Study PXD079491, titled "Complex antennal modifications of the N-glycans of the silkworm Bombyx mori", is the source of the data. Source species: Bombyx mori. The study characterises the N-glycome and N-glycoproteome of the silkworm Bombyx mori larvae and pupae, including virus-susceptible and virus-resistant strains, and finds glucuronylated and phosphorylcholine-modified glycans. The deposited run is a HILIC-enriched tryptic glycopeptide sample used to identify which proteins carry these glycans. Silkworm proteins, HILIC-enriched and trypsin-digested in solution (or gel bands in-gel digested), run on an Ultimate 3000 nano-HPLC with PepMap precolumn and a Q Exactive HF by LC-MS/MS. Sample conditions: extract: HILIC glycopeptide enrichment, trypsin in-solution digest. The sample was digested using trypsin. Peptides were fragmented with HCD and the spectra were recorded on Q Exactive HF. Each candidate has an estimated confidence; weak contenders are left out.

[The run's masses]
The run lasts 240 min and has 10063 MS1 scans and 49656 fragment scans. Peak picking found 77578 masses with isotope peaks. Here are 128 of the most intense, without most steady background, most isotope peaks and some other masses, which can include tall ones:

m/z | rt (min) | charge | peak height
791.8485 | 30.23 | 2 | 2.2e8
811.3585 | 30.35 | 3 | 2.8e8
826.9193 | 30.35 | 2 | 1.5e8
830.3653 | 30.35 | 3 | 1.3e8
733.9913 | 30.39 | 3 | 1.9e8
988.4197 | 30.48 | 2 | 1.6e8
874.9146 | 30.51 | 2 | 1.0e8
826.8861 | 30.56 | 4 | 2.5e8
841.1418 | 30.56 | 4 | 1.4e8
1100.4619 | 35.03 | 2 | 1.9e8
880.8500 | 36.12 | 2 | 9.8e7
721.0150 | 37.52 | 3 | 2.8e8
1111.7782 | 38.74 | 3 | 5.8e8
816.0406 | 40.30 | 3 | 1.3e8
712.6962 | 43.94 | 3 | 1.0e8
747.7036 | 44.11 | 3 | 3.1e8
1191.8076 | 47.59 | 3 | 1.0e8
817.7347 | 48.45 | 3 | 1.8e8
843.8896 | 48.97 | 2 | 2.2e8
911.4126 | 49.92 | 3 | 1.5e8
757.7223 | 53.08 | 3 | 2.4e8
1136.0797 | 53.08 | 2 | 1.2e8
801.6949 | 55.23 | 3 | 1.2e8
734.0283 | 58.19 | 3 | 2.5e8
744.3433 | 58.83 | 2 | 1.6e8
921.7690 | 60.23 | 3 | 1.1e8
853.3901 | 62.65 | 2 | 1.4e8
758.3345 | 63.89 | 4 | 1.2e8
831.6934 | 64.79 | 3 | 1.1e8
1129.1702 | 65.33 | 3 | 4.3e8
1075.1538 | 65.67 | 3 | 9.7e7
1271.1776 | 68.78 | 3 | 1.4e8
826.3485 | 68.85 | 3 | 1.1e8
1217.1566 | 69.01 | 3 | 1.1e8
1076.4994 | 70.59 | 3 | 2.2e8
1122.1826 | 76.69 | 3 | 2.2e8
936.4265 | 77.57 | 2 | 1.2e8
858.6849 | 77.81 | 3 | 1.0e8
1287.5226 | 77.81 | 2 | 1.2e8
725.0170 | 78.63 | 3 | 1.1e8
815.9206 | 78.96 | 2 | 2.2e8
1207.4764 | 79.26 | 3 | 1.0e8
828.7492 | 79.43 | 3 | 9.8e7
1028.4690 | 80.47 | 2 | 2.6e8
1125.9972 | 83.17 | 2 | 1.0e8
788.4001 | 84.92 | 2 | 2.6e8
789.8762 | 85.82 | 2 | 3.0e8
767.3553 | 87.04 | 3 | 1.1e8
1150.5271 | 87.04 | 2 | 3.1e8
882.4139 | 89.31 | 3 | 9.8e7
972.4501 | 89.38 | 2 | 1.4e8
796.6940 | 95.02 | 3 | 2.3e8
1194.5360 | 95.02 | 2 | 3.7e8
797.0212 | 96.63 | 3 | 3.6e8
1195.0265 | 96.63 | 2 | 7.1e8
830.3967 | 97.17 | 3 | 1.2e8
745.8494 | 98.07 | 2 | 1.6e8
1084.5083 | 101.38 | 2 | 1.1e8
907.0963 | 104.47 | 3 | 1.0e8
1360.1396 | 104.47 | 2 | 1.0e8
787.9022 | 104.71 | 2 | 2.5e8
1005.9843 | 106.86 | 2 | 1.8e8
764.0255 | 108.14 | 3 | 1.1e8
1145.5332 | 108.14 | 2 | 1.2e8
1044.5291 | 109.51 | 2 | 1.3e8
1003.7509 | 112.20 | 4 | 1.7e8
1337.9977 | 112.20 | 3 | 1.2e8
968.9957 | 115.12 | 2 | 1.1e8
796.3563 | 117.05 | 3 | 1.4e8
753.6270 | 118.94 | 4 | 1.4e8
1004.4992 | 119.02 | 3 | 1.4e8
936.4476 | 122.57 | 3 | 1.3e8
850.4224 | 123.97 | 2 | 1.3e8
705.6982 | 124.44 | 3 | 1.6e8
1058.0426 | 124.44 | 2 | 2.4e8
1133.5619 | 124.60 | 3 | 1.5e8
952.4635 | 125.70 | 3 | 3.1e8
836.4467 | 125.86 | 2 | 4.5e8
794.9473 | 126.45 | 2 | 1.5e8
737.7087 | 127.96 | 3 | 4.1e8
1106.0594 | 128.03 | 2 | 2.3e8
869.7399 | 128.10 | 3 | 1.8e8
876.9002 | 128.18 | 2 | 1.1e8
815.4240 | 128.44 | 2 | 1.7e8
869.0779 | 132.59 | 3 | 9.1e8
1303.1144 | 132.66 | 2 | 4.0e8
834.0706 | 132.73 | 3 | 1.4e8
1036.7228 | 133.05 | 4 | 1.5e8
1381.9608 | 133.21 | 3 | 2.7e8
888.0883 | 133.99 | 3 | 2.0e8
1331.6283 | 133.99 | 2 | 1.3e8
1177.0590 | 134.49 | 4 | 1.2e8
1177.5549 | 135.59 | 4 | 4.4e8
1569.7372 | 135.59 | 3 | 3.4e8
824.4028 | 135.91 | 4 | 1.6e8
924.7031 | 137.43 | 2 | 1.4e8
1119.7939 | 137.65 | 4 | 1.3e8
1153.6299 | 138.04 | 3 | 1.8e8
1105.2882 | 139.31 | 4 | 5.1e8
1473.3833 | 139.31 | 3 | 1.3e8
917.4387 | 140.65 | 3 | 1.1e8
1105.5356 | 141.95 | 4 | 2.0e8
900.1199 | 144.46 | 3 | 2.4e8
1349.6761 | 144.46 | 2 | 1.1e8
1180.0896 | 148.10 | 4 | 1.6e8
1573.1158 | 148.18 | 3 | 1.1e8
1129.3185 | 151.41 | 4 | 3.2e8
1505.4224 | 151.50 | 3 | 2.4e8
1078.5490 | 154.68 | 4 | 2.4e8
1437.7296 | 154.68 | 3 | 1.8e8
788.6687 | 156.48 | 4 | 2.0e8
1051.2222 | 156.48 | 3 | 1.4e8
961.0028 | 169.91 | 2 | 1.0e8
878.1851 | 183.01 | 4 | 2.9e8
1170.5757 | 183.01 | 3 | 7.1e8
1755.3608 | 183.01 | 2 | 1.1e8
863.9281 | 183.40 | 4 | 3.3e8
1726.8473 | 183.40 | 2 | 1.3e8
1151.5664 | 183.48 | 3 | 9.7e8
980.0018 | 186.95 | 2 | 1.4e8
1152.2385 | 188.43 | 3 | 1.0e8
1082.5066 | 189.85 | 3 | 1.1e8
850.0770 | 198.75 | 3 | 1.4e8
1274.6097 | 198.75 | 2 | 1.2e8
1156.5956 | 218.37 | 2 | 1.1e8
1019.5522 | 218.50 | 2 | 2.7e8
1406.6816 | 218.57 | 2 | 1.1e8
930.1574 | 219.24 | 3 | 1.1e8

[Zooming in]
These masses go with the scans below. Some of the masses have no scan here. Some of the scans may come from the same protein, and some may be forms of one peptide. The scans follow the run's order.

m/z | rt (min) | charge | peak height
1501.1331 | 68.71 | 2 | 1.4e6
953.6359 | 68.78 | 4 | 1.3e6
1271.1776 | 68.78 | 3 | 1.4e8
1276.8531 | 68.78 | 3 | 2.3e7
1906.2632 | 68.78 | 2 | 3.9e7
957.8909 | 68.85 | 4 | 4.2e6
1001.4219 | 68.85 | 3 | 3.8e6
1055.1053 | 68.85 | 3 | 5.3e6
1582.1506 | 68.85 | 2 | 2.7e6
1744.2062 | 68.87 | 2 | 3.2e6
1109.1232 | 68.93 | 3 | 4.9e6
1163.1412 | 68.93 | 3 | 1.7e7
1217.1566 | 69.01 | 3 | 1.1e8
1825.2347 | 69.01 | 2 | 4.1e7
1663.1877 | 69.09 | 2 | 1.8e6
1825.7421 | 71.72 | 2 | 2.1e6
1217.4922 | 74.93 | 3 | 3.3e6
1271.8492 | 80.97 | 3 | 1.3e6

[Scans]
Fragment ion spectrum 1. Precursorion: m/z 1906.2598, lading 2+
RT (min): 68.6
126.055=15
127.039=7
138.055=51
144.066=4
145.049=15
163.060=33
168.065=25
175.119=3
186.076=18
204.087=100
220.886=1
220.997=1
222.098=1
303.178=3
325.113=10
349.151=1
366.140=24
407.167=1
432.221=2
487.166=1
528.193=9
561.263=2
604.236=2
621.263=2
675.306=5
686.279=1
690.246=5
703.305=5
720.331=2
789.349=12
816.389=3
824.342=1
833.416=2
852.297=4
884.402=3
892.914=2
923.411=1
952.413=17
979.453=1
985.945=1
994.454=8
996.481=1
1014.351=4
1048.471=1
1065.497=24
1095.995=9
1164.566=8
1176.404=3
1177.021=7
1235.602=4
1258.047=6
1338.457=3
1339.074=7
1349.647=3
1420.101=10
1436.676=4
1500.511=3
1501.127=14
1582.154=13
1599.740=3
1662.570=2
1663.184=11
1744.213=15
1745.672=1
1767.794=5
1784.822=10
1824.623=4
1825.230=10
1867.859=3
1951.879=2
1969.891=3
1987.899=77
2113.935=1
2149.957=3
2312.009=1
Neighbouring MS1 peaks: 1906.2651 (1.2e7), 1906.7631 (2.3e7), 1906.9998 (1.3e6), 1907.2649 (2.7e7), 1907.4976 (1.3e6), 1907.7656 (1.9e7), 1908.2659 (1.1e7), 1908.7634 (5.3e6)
Explained peaks: 204.087 (HexNAc) | 1987.899 (Y1) | 138.055 (HexNAc fragment) | 168.065 (HexNAc-2H2O) | 1065.497 (y8) | 366.140 (HexHexNAc) | 186.076 (HexNAc-H2O) | 952.413 (y7) | 789.349 (y6) | 1784.822 (Y0) | 528.193 (Hex2HexNAc) | 1095.995 (Y2^2) | 1164.566 (y9) | 994.454 (Y1^2) | 1339.074 (Y5^2) | 1177.021 (Y3^2) | 1258.047 (Y4^2) | 675.306 (y5) | 703.305 (b7-17) | 1235.602 (y10) | 1436.676 (y12) | 144.066 (HexNAc fragment) | 1349.647 (y11) | 303.178 (y2) | 816.389 (b8-17) | 1599.740 (y13) | 175.119 (y1) | 720.331 (b7) | 892.914 (Y0^2) | 604.236 (b6-17) | 432.221 (y3) | 561.263 (y4) | 621.263 (b6) | 833.416 (b8) | 979.453 (b9-17) | 1048.471 (y8-17) | 349.151 (b3) | 996.481 (b9)
Peptide matches:
1) AN[+2026.6870]YSNAVLYNNEEQR: 0.90
From: Sex-specific storage-protein 2 (SP2, P20613)

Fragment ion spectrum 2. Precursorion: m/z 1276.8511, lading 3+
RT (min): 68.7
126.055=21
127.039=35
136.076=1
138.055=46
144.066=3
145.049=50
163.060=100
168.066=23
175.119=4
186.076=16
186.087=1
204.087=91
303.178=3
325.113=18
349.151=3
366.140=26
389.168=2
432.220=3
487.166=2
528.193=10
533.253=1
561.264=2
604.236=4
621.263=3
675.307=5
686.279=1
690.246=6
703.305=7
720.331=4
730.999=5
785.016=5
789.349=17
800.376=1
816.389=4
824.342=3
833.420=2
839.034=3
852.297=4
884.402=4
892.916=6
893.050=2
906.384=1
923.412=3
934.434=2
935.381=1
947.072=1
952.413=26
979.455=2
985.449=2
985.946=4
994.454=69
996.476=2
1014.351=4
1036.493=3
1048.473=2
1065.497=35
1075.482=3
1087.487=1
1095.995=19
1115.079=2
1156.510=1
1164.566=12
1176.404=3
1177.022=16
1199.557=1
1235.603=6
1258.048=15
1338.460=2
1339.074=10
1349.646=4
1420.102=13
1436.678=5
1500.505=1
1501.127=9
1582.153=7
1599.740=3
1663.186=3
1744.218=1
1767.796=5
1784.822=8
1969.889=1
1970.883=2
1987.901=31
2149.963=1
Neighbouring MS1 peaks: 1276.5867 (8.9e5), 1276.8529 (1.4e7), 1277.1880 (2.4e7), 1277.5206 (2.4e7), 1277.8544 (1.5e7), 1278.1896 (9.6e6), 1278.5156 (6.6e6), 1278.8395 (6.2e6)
Explained peaks: 204.087 (HexNAc) | 994.454 (Y1^2) | 138.055 (HexNAc fragment) | 1065.497 (y8) | 1987.901 (Y1) | 952.413 (y7) | 366.140 (HexHexNAc) | 168.066 (HexNAc-2H2O) | 1095.995 (Y2^2) | 789.349 (y6) | 186.076 (HexNAc-H2O) | 1177.022 (Y3^2) | 1258.048 (Y4^2) | 1164.566 (y9) | 528.193 (Hex2HexNAc) | 1339.074 (Y5^2) | 1784.822 (Y0) | 703.305 (b7-17) | 892.916 (Y0^2) | 1235.603 (y10) | 1436.678 (y12) | 675.307 (y5) | 785.016 (Y3^3) | 730.999 (Y2^3) | 816.389 (b8-17) | 1349.646 (y11) | 720.331 (b7) | 175.119 (y1) | 604.236 (b6-17) | 144.066 (HexNAc fragment) | 1599.740 (y13) | 303.178 (y2) | 621.263 (b6) | 839.034 (Y4^3) | 432.220 (y3) | 349.151 (b3) | 833.420 (b8) | 996.476 (b9) | 561.264 (y4) | 979.455 (b9-17) | 893.050 (Y5^3) | 1048.473 (y8-17) | 800.376 (y13^2) | 136.076 (imm Y) | 533.253 (y8^2) | 186.087 (b2) | 935.381 (y7-17)
Peptide matches:
1) ANYSNAVLYNNEEQR, glycosylated (about 2043 Da of glycan, composition uncertain), taking the precursor as the M+1 isotope peak: 0.90
From: Sex-specific storage-protein 2 (SP2, P20613)

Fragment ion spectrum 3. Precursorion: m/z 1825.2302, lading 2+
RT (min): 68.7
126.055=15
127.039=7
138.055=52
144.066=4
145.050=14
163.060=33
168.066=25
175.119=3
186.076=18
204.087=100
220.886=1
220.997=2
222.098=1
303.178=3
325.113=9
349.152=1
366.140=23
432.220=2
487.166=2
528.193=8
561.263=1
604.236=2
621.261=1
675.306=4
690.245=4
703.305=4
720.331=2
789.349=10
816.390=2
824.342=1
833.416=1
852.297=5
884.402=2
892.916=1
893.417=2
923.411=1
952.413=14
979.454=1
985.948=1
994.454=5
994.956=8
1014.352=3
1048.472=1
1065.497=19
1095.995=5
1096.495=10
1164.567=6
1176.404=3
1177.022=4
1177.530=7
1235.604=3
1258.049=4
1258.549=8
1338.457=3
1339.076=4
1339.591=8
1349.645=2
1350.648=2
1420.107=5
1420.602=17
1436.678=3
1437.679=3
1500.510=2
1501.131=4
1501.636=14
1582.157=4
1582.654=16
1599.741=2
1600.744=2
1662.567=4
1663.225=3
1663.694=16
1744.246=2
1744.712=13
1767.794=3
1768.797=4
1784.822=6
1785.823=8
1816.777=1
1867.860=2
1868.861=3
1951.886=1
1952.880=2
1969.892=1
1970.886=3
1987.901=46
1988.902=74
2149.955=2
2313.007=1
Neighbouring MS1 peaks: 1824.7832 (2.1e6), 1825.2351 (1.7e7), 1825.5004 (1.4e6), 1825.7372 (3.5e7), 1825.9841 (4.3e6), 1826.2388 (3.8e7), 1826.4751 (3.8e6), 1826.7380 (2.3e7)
Explained peaks: 204.087 (HexNAc) | 1988.902 (Y1 13C) | 138.055 (HexNAc fragment) | 1987.901 (Y1) | 168.066 (HexNAc-2H2O) | 366.140 (HexHexNAc) | 1065.497 (y8) | 186.076 (HexNAc-H2O) | 952.413 (y7) | 1096.495 (Y2^2 13C) | 789.349 (y6) | 528.193 (Hex2HexNAc) | 1785.823 (Y0 13C) | 994.956 (Y1^2 13C) | 1258.549 (Y4^2 13C) | 1177.530 (Y3^2 13C) | 1784.822 (Y0) | 1164.567 (y9) | 1095.995 (Y2^2) | 994.454 (Y1^2) | 675.306 (y5) | 703.305 (b7-17) | 144.066 (HexNAc fragment) | 1177.022 (Y3^2) | 1258.049 (Y4^2) | 1339.076 (Y5^2) | 303.178 (y2) | 175.119 (y1) | 1235.604 (y10) | 1437.679 (y12 13C) | 1436.678 (y12) | 604.236 (b6-17) | 816.390 (b8-17) | 1350.648 (y11 13C) | 432.220 (y3) | 1349.645 (y11) | 720.331 (b7) | 1600.744 (y13 13C) | 893.417 (Y0^2 13C) | 1599.741 (y13) | 621.261 (b6) | 349.152 (b3) | 561.263 (y4) | 892.916 (Y0^2) | 833.416 (b8) | 979.454 (b9-17) | 1048.472 (y8-17)
Peptide matches:
1) AN[+1864.6342]YSNAVLYNNEEQR: 0.90
From: Sex-specific storage-protein 2 (SP2, P20613)

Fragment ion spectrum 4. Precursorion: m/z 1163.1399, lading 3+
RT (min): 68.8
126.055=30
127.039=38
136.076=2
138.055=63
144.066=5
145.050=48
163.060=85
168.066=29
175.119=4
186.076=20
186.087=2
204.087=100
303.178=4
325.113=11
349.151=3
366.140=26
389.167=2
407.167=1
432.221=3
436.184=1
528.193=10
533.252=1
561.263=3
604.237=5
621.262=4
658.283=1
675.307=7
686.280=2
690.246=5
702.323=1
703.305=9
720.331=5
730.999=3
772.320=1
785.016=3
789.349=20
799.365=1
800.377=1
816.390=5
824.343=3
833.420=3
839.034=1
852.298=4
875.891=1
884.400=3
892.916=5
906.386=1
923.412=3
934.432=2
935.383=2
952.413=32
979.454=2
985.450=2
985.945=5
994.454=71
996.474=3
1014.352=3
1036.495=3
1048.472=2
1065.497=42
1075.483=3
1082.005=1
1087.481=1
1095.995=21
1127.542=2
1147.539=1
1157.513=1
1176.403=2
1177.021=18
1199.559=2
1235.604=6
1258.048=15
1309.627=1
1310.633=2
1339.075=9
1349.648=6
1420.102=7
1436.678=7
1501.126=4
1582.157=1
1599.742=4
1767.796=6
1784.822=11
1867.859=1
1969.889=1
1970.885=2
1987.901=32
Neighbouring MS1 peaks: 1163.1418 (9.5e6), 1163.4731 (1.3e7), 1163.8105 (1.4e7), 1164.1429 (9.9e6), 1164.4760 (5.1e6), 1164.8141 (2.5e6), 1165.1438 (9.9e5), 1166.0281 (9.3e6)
Explained peaks: 204.087 (HexNAc) | 994.454 (Y1^2) | 138.055 (HexNAc fragment) | 1065.497 (y8) | 952.413 (y7) | 1987.901 (Y1) | 168.066 (HexNAc-2H2O) | 366.140 (HexHexNAc) | 1095.995 (Y2^2) | 186.076 (HexNAc-H2O) | 789.349 (y6) | 1177.021 (Y3^2) | 1258.048 (Y4^2) | 1784.822 (Y0) | 528.193 (Hex2HexNAc) | 1339.075 (Y5^2) | 703.305 (b7-17) | 675.307 (y5) | 1436.678 (y12) | 1235.604 (y10) | 1349.648 (y11) | 892.916 (Y0^2) | 816.390 (b8-17) | 144.066 (HexNAc fragment) | 604.237 (b6-17) | 720.331 (b7) | 175.119 (y1) | 1599.742 (y13) | 303.178 (y2) | 621.262 (b6) | 730.999 (Y2^3) | 432.221 (y3) | 349.151 (b3) | 785.016 (Y3^3) | 833.420 (b8) | 561.263 (y4) | 996.474 (b9) | 136.076 (imm Y) | 1048.472 (y8-17) | 979.454 (b9-17) | 186.087 (b2) | 935.383 (y7-17) | 800.377 (y13^2) | 839.034 (Y4^3) | 436.184 (b4) | 658.283 (y5-17) | 533.252 (y8^2) | 772.320 (y6-17) | 1147.539 (y9-17) | 702.323 (b7-18)
Peptide matches:
1) AN[+1702.5813]YSNAVLYNNEEQR: 0.90
From: Sex-specific storage-protein 2 (SP2, P20613)

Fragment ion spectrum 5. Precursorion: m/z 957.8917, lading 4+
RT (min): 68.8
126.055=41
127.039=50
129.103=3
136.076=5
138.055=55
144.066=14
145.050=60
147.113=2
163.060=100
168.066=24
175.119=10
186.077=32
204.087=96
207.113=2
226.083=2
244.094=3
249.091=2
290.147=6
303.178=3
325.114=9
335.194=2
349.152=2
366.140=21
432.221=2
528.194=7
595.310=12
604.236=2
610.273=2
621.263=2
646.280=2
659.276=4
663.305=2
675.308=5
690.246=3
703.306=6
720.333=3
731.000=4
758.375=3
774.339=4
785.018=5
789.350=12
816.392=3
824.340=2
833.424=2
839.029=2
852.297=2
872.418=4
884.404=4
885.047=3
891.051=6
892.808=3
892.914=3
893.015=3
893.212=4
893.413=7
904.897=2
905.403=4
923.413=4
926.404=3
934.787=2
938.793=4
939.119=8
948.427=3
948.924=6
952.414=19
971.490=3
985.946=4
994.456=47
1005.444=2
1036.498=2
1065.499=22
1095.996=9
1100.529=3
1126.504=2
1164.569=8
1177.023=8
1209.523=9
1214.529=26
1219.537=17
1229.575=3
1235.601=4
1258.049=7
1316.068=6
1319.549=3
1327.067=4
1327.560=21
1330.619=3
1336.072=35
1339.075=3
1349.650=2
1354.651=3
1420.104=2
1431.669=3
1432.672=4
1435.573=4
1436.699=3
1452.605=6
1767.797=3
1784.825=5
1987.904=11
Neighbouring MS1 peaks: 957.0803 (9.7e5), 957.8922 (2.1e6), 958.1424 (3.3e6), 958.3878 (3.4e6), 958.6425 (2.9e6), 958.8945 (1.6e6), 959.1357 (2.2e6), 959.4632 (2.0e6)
Explained peaks: 204.087 (HexNAc) | 138.055 (HexNAc fragment) | 994.456 (Y1^2) | 186.077 (HexNAc-H2O) | 168.066 (HexNAc-2H2O) | 1065.499 (y8) | 366.140 (HexHexNAc) | 952.414 (y7) | 144.066 (HexNAc fragment) | 789.350 (y6) | 1987.904 (Y1) | 175.119 (y1) | 1095.996 (Y2^2) | 1164.569 (y9) | 1177.023 (Y3^2) | 1258.049 (Y4^2) | 528.194 (Hex2HexNAc) | 703.306 (b7-17) | 785.018 (Y3^3) | 136.076 (imm Y) | 1784.825 (Y0) | 675.308 (y5) | 731.000 (Y2^3) | 1235.601 (y10) | 1339.075 (Y5^2) | 816.392 (b8-17) | 892.914 (Y0^2) | 720.333 (b7) | 303.178 (y2) | 244.094 (internal NE) | 604.236 (b6-17) | 1349.650 (y11) | 621.263 (b6) | 833.424 (b8) | 432.221 (y3) | 663.305 (Y1^3) | 839.029 (Y4^3) | 349.152 (b3) | 226.083 (internal NE-18)
Peptide matches:
1) ANYSNAVLYNNEEQR carrying about 2043 Da of N-glycan of unsettled composition, taking the precursor as the M+1 isotope peak: 0.90
From: Sex-specific storage-protein 2 (SP2, P20613)

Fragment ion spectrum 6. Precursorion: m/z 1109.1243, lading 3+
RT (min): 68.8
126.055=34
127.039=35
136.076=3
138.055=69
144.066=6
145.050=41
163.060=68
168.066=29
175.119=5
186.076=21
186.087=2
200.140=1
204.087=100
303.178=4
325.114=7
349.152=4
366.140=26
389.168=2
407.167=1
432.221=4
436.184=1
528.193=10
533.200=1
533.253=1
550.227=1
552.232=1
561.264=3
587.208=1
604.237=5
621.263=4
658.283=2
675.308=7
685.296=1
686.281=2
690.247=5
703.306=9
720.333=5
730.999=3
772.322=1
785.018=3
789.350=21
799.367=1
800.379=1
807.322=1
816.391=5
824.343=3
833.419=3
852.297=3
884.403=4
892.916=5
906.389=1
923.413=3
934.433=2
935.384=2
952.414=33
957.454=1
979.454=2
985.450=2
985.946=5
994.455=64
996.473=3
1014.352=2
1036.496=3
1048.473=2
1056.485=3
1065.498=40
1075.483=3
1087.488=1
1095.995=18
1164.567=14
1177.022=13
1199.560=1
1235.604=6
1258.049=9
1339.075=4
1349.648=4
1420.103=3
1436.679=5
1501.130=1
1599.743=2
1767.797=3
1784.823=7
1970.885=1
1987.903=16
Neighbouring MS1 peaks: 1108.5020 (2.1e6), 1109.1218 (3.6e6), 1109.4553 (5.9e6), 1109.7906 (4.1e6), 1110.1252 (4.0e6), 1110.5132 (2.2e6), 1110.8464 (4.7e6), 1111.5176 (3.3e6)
Explained peaks: 204.087 (HexNAc) | 138.055 (HexNAc fragment) | 994.455 (Y1^2) | 1065.498 (y8) | 952.414 (y7) | 168.066 (HexNAc-2H2O) | 366.140 (HexHexNAc) | 186.076 (HexNAc-H2O) | 789.350 (y6) | 1095.995 (Y2^2) | 1987.903 (Y1) | 1164.567 (y9) | 1177.022 (Y3^2) | 528.193 (Hex2HexNAc) | 1258.049 (Y4^2) | 703.306 (b7-17) | 675.308 (y5) | 1784.823 (Y0) | 144.066 (HexNAc fragment) | 1235.604 (y10) | 604.237 (b6-17) | 1436.679 (y12) | 892.916 (Y0^2) | 720.333 (b7) | 816.391 (b8-17) | 175.119 (y1) | 1339.075 (Y5^2) | 1349.648 (y11) | 303.178 (y2) | 621.263 (b6) | 432.221 (y3) | 349.152 (b3) | 833.419 (b8) | 561.264 (y4) | 785.018 (Y3^3) | 136.076 (imm Y) | 730.999 (Y2^3) | 996.473 (b9) | 1599.743 (y13) | 1048.473 (y8-17) | 186.087 (b2) | 979.454 (b9-17) | 658.283 (y5-17) | 935.384 (y7-17) | 533.253 (y8^2) | 436.184 (b4) | 772.322 (y6-17) | 800.379 (y13^2) | 533.200 (b5-17) | 550.227 (b5)
Peptide matches:
1) AN[+1540.5285]YSNAVLYNNEEQR: 0.90
From: Sex-specific storage-protein 2 (SP2, P20613)

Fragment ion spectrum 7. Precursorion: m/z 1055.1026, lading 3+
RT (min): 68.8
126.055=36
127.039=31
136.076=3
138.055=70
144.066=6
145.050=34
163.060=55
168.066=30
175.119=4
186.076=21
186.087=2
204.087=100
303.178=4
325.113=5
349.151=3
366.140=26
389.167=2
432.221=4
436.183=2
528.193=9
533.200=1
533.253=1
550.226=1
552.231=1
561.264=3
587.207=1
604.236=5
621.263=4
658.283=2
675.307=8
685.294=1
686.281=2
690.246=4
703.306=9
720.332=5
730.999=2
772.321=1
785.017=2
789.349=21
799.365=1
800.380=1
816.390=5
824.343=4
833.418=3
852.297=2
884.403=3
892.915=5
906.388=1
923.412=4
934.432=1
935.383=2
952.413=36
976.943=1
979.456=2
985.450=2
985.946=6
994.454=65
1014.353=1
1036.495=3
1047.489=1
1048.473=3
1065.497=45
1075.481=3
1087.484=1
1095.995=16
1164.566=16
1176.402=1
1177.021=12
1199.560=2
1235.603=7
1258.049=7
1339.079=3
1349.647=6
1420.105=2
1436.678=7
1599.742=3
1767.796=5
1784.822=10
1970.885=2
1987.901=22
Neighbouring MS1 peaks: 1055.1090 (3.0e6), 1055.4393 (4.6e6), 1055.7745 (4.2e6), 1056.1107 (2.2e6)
Explained peaks: 204.087 (HexNAc) | 138.055 (HexNAc fragment) | 994.454 (Y1^2) | 1065.497 (y8) | 952.413 (y7) | 168.066 (HexNAc-2H2O) | 366.140 (HexHexNAc) | 1987.901 (Y1) | 789.349 (y6) | 186.076 (HexNAc-H2O) | 1164.566 (y9) | 1095.995 (Y2^2) | 1177.021 (Y3^2) | 1784.822 (Y0) | 528.193 (Hex2HexNAc) | 703.306 (b7-17) | 675.307 (y5) | 1258.049 (Y4^2) | 1235.603 (y10) | 1436.678 (y12) | 144.066 (HexNAc fragment) | 1349.647 (y11) | 604.236 (b6-17) | 816.390 (b8-17) | 720.332 (b7) | 892.915 (Y0^2) | 303.178 (y2) | 621.263 (b6) | 175.119 (y1) | 432.221 (y3) | 349.151 (b3) | 1599.742 (y13) | 833.418 (b8) | 136.076 (imm Y) | 1048.473 (y8-17) | 1339.079 (Y5^2) | 561.264 (y4) | 186.087 (b2) | 730.999 (Y2^3) | 935.383 (y7-17) | 979.456 (b9-17) | 785.017 (Y3^3) | 436.183 (b4) | 658.283 (y5-17) | 772.321 (y6-17) | 533.253 (y8^2) | 800.380 (y13^2) | 533.200 (b5-17) | 1047.489 (y8-18) | 550.226 (b5)
Peptide matches:
1) AN[+1378.4757]YSNAVLYNNEEQR: 0.90
From: Sex-specific storage-protein 2 (SP2, P20613)

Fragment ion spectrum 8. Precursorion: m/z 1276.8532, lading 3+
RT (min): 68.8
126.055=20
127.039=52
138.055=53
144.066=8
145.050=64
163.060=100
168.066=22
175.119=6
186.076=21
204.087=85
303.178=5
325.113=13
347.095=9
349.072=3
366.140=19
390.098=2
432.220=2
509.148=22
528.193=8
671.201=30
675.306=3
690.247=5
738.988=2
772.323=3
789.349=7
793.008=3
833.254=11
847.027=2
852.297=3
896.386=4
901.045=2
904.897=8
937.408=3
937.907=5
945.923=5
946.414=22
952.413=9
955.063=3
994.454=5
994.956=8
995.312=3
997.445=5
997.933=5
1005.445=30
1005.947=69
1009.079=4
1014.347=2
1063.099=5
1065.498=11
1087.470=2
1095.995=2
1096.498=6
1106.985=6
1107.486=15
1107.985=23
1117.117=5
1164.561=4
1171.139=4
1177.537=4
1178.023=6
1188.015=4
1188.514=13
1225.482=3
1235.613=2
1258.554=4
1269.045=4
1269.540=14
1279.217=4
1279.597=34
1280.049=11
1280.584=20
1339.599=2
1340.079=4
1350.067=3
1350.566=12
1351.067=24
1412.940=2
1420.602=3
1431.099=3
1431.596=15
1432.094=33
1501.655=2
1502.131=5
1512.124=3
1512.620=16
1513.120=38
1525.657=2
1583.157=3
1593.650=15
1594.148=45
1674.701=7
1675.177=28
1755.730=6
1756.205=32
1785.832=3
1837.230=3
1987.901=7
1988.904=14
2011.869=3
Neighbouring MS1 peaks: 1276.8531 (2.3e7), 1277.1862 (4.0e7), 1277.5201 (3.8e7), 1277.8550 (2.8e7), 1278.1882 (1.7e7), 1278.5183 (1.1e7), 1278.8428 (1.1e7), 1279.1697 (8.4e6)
Explained peaks: 204.087 (HexNAc) | 138.055 (HexNAc fragment) | 168.066 (HexNAc-2H2O) | 186.076 (HexNAc-H2O) | 366.140 (HexHexNAc) | 1988.904 (Y1 13C) | 1065.498 (y8) | 952.413 (y7) | 994.956 (Y1^2 13C) | 528.193 (Hex2HexNAc) | 144.066 (HexNAc fragment) | 1987.901 (Y1) | 789.349 (y6) | 175.119 (y1) | 1096.498 (Y2^2 13C) | 303.178 (y2) | 994.454 (Y1^2) | 1164.561 (y9) | 772.323 (y6-17) | 675.306 (y5) | 1095.995 (Y2^2) | 432.220 (y3) | 1235.613 (y10)
Peptide matches:
1) ANYSNAVLYNNEEQR plus an N-glycan near 2043 Da; its composition is open, taking the precursor as the M+1 isotope peak: 0.90
From: Sex-specific storage-protein 2 (SP2, P20613)

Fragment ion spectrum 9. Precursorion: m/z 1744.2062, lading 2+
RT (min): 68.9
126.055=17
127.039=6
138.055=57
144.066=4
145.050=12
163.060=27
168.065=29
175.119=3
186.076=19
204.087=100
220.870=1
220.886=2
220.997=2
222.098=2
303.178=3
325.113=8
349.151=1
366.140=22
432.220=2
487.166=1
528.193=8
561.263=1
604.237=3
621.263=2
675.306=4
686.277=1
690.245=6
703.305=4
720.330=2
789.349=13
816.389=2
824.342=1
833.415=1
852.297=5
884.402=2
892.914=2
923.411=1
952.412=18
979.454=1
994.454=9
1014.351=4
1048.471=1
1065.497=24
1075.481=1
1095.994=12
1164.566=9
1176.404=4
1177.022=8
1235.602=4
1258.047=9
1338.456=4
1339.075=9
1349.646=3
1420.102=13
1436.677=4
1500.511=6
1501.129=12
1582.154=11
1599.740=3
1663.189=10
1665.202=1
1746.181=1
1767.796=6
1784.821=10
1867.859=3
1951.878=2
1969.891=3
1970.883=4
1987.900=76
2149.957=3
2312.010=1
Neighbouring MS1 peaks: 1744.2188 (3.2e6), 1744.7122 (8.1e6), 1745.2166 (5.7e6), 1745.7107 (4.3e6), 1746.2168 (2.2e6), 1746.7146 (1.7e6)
Explained peaks: 204.087 (HexNAc) | 1987.900 (Y1) | 138.055 (HexNAc fragment) | 168.065 (HexNAc-2H2O) | 1065.497 (y8) | 366.140 (HexHexNAc) | 186.076 (HexNAc-H2O) | 952.412 (y7) | 789.349 (y6) | 1095.994 (Y2^2) | 1784.821 (Y0) | 1339.075 (Y5^2) | 1258.047 (Y4^2) | 994.454 (Y1^2) | 1164.566 (y9) | 1177.022 (Y3^2) | 528.193 (Hex2HexNAc) | 703.305 (b7-17) | 144.066 (HexNAc fragment) | 1436.677 (y12) | 675.306 (y5) | 1235.602 (y10) | 1349.646 (y11) | 303.178 (y2) | 175.119 (y1) | 1599.740 (y13) | 604.237 (b6-17) | 816.389 (b8-17) | 892.914 (Y0^2) | 432.220 (y3) | 720.330 (b7) | 621.263 (b6) | 833.415 (b8) | 349.151 (b3) | 561.263 (y4) | 979.454 (b9-17) | 1048.471 (y8-17)
Peptide matches:
1) AN[+1702.5813]YSNAVLYNNEEQR: 0.90
From: Sex-specific storage-protein 2 (SP2, P20613)

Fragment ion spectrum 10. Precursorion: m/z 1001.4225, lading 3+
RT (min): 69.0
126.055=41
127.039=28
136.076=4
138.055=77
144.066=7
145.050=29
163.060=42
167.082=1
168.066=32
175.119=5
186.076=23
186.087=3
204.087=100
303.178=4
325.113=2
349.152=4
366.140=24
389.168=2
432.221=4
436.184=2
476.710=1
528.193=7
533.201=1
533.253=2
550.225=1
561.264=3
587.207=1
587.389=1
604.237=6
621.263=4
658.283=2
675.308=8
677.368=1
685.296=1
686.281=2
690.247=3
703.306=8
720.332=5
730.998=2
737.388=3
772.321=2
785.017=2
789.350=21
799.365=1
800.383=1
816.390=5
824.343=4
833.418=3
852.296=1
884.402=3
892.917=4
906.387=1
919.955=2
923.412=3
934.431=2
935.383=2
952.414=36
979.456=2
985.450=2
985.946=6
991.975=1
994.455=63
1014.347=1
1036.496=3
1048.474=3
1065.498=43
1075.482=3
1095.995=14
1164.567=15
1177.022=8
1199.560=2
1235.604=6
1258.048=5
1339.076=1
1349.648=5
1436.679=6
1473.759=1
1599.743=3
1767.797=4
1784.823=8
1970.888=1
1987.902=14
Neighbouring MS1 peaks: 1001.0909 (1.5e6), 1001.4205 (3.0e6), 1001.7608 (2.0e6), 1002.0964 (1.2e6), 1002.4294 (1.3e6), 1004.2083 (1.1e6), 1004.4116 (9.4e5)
Explained peaks: 204.087 (HexNAc) | 138.055 (HexNAc fragment) | 994.455 (Y1^2) | 1065.498 (y8) | 952.414 (y7) | 168.066 (HexNAc-2H2O) | 366.140 (HexHexNAc) | 186.076 (HexNAc-H2O) | 789.350 (y6) | 1164.567 (y9) | 1987.902 (Y1) | 1095.995 (Y2^2) | 703.306 (b7-17) | 1177.022 (Y3^2) | 675.308 (y5) | 1784.823 (Y0) | 528.193 (Hex2HexNAc) | 144.066 (HexNAc fragment) | 1235.604 (y10) | 1436.679 (y12) | 604.237 (b6-17) | 175.119 (y1) | 1258.048 (Y4^2) | 720.332 (b7) | 1349.648 (y11) | 816.390 (b8-17) | 303.178 (y2) | 892.917 (Y0^2) | 621.263 (b6) | 136.076 (imm Y) | 432.221 (y3) | 349.152 (b3) | 1599.743 (y13) | 561.264 (y4) | 186.087 (b2) | 833.418 (b8) | 1048.474 (y8-17) | 979.456 (b9-17) | 935.383 (y7-17) | 730.998 (Y2^3) | 658.283 (y5-17) | 772.321 (y6-17) | 785.017 (Y3^3) | 436.184 (b4) | 533.253 (y8^2) | 1339.076 (Y5^2) | 533.201 (b5-17) | 476.710 (y7^2) | 550.225 (b5)
Peptide matches:
1) AN[+1216.4229]YSNAVLYNNEEQR with an M+1 precursor: 0.90
From: Sex-specific storage-protein 2 (SP2, P20613)

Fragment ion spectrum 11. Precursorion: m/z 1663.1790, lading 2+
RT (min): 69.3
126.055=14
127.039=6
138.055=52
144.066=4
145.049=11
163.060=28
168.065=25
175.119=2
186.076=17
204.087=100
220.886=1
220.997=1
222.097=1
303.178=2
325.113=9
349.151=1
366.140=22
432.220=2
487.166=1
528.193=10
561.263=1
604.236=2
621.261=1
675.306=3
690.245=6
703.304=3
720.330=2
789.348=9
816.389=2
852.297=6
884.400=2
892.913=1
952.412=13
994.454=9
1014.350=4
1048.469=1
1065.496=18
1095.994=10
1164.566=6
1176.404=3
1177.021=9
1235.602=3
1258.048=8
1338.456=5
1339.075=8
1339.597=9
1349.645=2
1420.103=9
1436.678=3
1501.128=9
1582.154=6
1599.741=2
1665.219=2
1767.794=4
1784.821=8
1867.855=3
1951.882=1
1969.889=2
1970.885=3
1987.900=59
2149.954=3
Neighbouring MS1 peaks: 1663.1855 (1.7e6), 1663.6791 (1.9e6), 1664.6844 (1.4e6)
Explained peaks: 204.087 (HexNAc) | 1987.900 (Y1) | 138.055 (HexNAc fragment) | 168.065 (HexNAc-2H2O) | 366.140 (HexHexNAc) | 1065.496 (y8) | 186.076 (HexNAc-H2O) | 952.412 (y7) | 1095.994 (Y2^2) | 528.193 (Hex2HexNAc) | 789.348 (y6) | 1177.021 (Y3^2) | 994.454 (Y1^2) | 1784.821 (Y0) | 1258.048 (Y4^2) | 1339.075 (Y5^2) | 1164.566 (y9) | 144.066 (HexNAc fragment) | 1436.678 (y12) | 703.304 (b7-17) | 675.306 (y5) | 1235.602 (y10) | 1349.645 (y11) | 303.178 (y2) | 175.119 (y1) | 1599.741 (y13) | 604.236 (b6-17) | 816.389 (b8-17) | 432.220 (y3) | 720.330 (b7) | 892.913 (Y0^2) | 561.263 (y4) | 1048.469 (y8-17) | 621.261 (b6) | 349.151 (b3)
Peptide matches:
1) AN[+1540.5285]YSNAVLYNNEEQR: 0.90
From: Sex-specific storage-protein 2 (SP2, P20613)

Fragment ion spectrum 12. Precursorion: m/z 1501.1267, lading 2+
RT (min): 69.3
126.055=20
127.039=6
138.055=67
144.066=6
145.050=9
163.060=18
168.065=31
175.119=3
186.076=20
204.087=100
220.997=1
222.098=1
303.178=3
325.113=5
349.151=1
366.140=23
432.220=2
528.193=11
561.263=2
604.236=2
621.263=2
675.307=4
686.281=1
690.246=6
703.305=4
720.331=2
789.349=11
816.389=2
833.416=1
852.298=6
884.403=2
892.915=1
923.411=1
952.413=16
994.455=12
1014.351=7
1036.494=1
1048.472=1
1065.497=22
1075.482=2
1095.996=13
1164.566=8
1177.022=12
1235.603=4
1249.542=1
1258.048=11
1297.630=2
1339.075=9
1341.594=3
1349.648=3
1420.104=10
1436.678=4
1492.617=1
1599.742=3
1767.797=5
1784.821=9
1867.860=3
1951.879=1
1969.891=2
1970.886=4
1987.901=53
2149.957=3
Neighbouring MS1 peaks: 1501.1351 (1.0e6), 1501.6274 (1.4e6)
Explained peaks: 204.087 (HexNAc) | 138.055 (HexNAc fragment) | 1987.901 (Y1) | 168.065 (HexNAc-2H2O) | 366.140 (HexHexNAc) | 1065.497 (y8) | 186.076 (HexNAc-H2O) | 952.413 (y7) | 1095.996 (Y2^2) | 1177.022 (Y3^2) | 994.455 (Y1^2) | 1258.048 (Y4^2) | 789.349 (y6) | 528.193 (Hex2HexNAc) | 1339.075 (Y5^2) | 1784.821 (Y0) | 1164.566 (y9) | 144.066 (HexNAc fragment) | 1436.678 (y12) | 703.305 (b7-17) | 1235.603 (y10) | 675.307 (y5) | 1349.648 (y11) | 175.119 (y1) | 303.178 (y2) | 1599.742 (y13) | 604.236 (b6-17) | 816.389 (b8-17) | 432.220 (y3) | 720.331 (b7) | 621.263 (b6) | 561.263 (y4) | 349.151 (b3) | 892.915 (Y0^2) | 1048.472 (y8-17) | 833.416 (b8)
Peptide matches:
1) AN[+1216.4229]YSNAVLYNNEEQR: 0.90
From: Sex-specific storage-protein 2 (SP2, P20613)

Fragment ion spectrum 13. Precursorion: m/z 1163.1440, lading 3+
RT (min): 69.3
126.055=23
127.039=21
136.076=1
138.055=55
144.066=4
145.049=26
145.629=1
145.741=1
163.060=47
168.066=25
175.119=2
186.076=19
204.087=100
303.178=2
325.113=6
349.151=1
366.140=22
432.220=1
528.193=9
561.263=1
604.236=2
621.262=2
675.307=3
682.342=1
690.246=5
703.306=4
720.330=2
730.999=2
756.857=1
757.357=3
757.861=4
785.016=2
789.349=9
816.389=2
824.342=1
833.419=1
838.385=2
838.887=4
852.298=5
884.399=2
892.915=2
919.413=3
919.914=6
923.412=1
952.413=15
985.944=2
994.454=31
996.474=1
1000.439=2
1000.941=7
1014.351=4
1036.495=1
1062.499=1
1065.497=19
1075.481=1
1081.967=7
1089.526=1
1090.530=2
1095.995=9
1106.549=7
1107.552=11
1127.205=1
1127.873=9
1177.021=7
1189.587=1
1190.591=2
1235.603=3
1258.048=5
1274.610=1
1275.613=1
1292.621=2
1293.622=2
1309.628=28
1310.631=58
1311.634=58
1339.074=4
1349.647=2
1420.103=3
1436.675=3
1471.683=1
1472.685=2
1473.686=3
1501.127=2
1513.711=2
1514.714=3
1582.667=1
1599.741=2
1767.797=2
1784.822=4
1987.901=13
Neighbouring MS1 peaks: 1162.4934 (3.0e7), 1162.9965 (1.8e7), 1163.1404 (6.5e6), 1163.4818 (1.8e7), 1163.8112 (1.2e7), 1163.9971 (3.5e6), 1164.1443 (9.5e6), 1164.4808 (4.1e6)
Explained peaks: 204.087 (HexNAc) | 138.055 (HexNAc fragment) | 994.454 (Y1^2) | 168.066 (HexNAc-2H2O) | 366.140 (HexHexNAc) | 1065.497 (y8) | 186.076 (HexNAc-H2O) | 952.413 (y7) | 1987.901 (Y1) | 528.193 (Hex2HexNAc) | 789.349 (y6) | 1095.995 (Y2^2) | 1177.021 (Y3^2) | 1258.048 (Y4^2) | 144.066 (HexNAc fragment) | 1784.822 (Y0) | 1339.074 (Y5^2) | 703.306 (b7-17) | 1436.675 (y12) | 675.307 (y5) | 1235.603 (y10) | 892.915 (Y0^2) | 604.236 (b6-17) | 1349.647 (y11) | 816.389 (b8-17) | 720.330 (b7) | 175.119 (y1) | 1599.741 (y13) | 621.262 (b6) | 303.178 (y2) | 785.016 (Y3^3) | 730.999 (Y2^3) | 349.151 (b3) | 432.220 (y3) | 833.419 (b8) | 996.474 (b9) | 136.076 (imm Y) | 561.263 (y4)
Peptide matches:
1) AN[+1702.5813]YSNAVLYNNEEQR: 0.90
From: Sex-specific storage-protein 2 (SP2, P20613)

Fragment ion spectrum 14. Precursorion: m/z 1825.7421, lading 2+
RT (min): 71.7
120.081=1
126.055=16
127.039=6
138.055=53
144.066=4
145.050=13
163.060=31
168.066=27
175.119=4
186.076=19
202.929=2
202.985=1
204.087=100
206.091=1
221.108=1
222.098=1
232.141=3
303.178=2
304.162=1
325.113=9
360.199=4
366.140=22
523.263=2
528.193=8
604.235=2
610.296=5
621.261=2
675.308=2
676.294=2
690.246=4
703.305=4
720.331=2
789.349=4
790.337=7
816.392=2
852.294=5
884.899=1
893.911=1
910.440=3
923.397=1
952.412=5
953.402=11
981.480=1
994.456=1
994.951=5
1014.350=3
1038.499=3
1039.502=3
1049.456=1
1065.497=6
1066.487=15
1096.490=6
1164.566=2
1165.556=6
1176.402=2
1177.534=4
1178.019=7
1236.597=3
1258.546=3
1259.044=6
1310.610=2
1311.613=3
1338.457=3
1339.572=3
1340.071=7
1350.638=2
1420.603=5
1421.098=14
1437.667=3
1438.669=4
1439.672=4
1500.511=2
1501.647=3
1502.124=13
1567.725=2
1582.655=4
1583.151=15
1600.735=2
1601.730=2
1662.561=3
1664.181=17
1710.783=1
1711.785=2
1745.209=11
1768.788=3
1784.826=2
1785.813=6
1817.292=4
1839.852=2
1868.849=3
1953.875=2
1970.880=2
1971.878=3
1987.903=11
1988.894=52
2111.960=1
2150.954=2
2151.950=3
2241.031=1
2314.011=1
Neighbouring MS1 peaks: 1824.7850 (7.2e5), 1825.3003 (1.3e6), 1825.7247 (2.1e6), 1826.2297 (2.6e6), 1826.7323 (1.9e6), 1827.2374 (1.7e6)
Explained peaks: 204.087 (HexNAc) | 138.055 (HexNAc fragment) | 1988.894 (Y1 13C) | 168.066 (HexNAc-2H2O) | 366.140 (HexHexNAc) | 186.076 (HexNAc-H2O) | 1987.903 (Y1) | 528.193 (Hex2HexNAc) | 1065.497 (y8) | 994.951 (Y1^2 13C) | 952.412 (y7) | 175.119 (y1) | 144.066 (HexNAc fragment) | 703.305 (b7-17) | 789.349 (y6) | 303.178 (y2) | 1164.566 (y9) | 675.308 (y5) | 1784.826 (Y0) | 816.392 (b8-17) | 604.235 (b6-17) | 621.261 (b6) | 720.331 (b7) | 994.456 (Y1^2)
Peptide matches:
1) AN[+1864.6342]YSNAVLYNNEEQR with an M+1 precursor: 0.90
From: Sex-specific storage-protein 2 (SP2, P20613)

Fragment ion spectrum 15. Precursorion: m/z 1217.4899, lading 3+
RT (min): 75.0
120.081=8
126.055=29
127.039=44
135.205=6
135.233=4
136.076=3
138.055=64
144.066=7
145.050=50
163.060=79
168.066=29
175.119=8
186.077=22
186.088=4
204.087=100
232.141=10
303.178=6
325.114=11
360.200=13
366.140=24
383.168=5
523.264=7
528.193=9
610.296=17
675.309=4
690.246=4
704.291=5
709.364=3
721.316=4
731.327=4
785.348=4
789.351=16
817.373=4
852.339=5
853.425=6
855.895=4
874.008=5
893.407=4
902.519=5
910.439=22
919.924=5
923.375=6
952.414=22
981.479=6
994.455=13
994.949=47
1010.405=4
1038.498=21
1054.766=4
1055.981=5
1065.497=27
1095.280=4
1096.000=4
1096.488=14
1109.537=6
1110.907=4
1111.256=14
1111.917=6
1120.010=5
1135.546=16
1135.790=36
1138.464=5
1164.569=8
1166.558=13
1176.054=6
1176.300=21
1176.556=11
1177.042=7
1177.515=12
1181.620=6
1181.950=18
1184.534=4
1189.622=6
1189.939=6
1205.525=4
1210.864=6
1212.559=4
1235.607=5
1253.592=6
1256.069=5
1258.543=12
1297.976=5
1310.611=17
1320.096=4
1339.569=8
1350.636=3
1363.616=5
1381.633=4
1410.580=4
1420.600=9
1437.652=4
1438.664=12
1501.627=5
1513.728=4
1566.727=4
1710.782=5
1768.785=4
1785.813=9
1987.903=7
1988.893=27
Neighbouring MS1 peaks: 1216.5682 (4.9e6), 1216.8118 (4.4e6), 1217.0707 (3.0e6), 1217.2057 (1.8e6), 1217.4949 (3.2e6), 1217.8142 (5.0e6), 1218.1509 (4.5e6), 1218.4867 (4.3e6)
Explained peaks: 204.087 (HexNAc) | 138.055 (HexNAc fragment) | 994.949 (Y1^2 13C) | 168.066 (HexNAc-2H2O) | 1065.497 (y8) | 1988.893 (Y1 13C) | 366.140 (HexHexNAc) | 186.077 (HexNAc-H2O) | 952.414 (y7) | 789.351 (y6) | 994.455 (Y1^2) | 528.193 (Hex2HexNAc) | 1164.569 (y9) | 175.119 (y1) | 144.066 (HexNAc fragment) | 1987.903 (Y1) | 303.178 (y2) | 1235.607 (y10) | 186.088 (b2) | 675.309 (y5) | 1096.000 (Y2^2) | 136.076 (imm Y)
Peptide matches:
1) AN[+1864.6342]YSNAVLYNNEEQR with an M+1 precursor: 0.90
From: Sex-specific storage-protein 2 (SP2, P20613)

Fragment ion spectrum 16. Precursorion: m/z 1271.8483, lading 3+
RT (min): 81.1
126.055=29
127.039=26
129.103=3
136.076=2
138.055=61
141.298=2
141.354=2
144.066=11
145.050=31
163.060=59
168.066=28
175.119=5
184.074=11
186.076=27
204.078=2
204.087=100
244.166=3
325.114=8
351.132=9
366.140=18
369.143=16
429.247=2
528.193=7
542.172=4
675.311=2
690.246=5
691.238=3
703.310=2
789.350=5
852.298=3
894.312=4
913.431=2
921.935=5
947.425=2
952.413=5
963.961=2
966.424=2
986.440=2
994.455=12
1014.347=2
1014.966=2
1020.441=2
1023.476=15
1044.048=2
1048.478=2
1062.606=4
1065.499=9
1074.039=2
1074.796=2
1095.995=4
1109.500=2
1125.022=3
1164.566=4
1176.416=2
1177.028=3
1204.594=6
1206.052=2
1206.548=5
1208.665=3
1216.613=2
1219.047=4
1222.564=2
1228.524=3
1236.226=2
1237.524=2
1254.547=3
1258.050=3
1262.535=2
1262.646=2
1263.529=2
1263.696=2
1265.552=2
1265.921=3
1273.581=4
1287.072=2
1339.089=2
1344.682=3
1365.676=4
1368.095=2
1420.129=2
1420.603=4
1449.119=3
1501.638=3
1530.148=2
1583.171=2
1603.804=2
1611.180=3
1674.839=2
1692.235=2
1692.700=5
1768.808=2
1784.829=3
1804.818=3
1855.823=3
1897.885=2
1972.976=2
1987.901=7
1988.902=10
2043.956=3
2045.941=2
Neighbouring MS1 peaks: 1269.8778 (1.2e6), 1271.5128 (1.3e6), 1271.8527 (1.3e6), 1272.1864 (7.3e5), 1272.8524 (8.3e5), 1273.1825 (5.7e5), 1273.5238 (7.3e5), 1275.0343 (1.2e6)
Explained peaks: 204.087 (HexNAc) | 138.055 (HexNAc fragment) | 168.066 (HexNAc-2H2O) | 186.076 (HexNAc-H2O) | 366.140 (HexHexNAc) | 994.455 (Y1^2) | 144.066 (HexNAc fragment) | 1988.902 (Y1 13C) | 1065.499 (y8) | 528.193 (Hex2HexNAc) | 1987.901 (Y1) | 952.413 (y7) | 789.350 (y6) | 1206.548 (b11-18) | 175.119 (y1) | 1095.995 (Y2^2) | 1164.566 (y9) | 1258.050 (Y4^2) | 1177.028 (Y3^2) | 1784.829 (Y0) | 1048.478 (y8-17) | 675.311 (y5) | 136.076 (imm Y) | 703.310 (b7-17)
Peptide matches:
1) AN[+2026.6870]YSNAVLYNNEEQR with an M+2 precursor: 0.90
From: Sex-specific storage-protein 2 (SP2, P20613)

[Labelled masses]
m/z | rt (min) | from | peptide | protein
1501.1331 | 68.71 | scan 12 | AN[+1216.4229]YSNAVLYNNEEQR | SP2
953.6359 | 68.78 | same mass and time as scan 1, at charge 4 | AN[+2026.6870]YSNAVLYNNEEQR | SP2
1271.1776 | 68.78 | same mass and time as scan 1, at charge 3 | AN[+2026.6870]YSNAVLYNNEEQR | SP2
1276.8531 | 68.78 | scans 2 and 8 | ANYSNAVLYNNEEQR carrying about 2043 Da of N-glycan of unsettled composition, taking the precursor as the M+1 isotope peak | SP2
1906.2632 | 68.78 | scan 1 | AN[+2026.6870]YSNAVLYNNEEQR | SP2
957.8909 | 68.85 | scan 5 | ANYSNAVLYNNEEQR, glycosylated (about 2043 Da of glycan, composition uncertain), taking the precursor as the M+1 isotope peak | SP2
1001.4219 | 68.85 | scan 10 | AN[+1216.4229]YSNAVLYNNEEQR with an M+1 precursor | SP2
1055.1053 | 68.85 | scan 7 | AN[+1378.4757]YSNAVLYNNEEQR | SP2
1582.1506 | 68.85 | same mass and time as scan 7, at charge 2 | AN[+1378.4757]YSNAVLYNNEEQR | SP2
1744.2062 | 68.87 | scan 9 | AN[+1702.5813]YSNAVLYNNEEQR | SP2
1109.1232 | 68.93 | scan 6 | AN[+1540.5285]YSNAVLYNNEEQR | SP2
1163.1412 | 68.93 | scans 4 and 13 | AN[+1702.5813]YSNAVLYNNEEQR | SP2
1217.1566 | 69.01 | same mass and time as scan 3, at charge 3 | AN[+1864.6342]YSNAVLYNNEEQR | SP2
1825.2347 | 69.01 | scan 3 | AN[+1864.6342]YSNAVLYNNEEQR | SP2
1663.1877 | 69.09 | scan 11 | AN[+1540.5285]YSNAVLYNNEEQR | SP2
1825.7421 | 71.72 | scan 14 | AN[+1864.6342]YSNAVLYNNEEQR with an M+1 precursor | SP2
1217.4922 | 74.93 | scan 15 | AN[+1864.6342]YSNAVLYNNEEQR with an M+1 precursor | SP2
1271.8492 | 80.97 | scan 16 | AN[+2026.6870]YSNAVLYNNEEQR with an M+2 precursor | SP2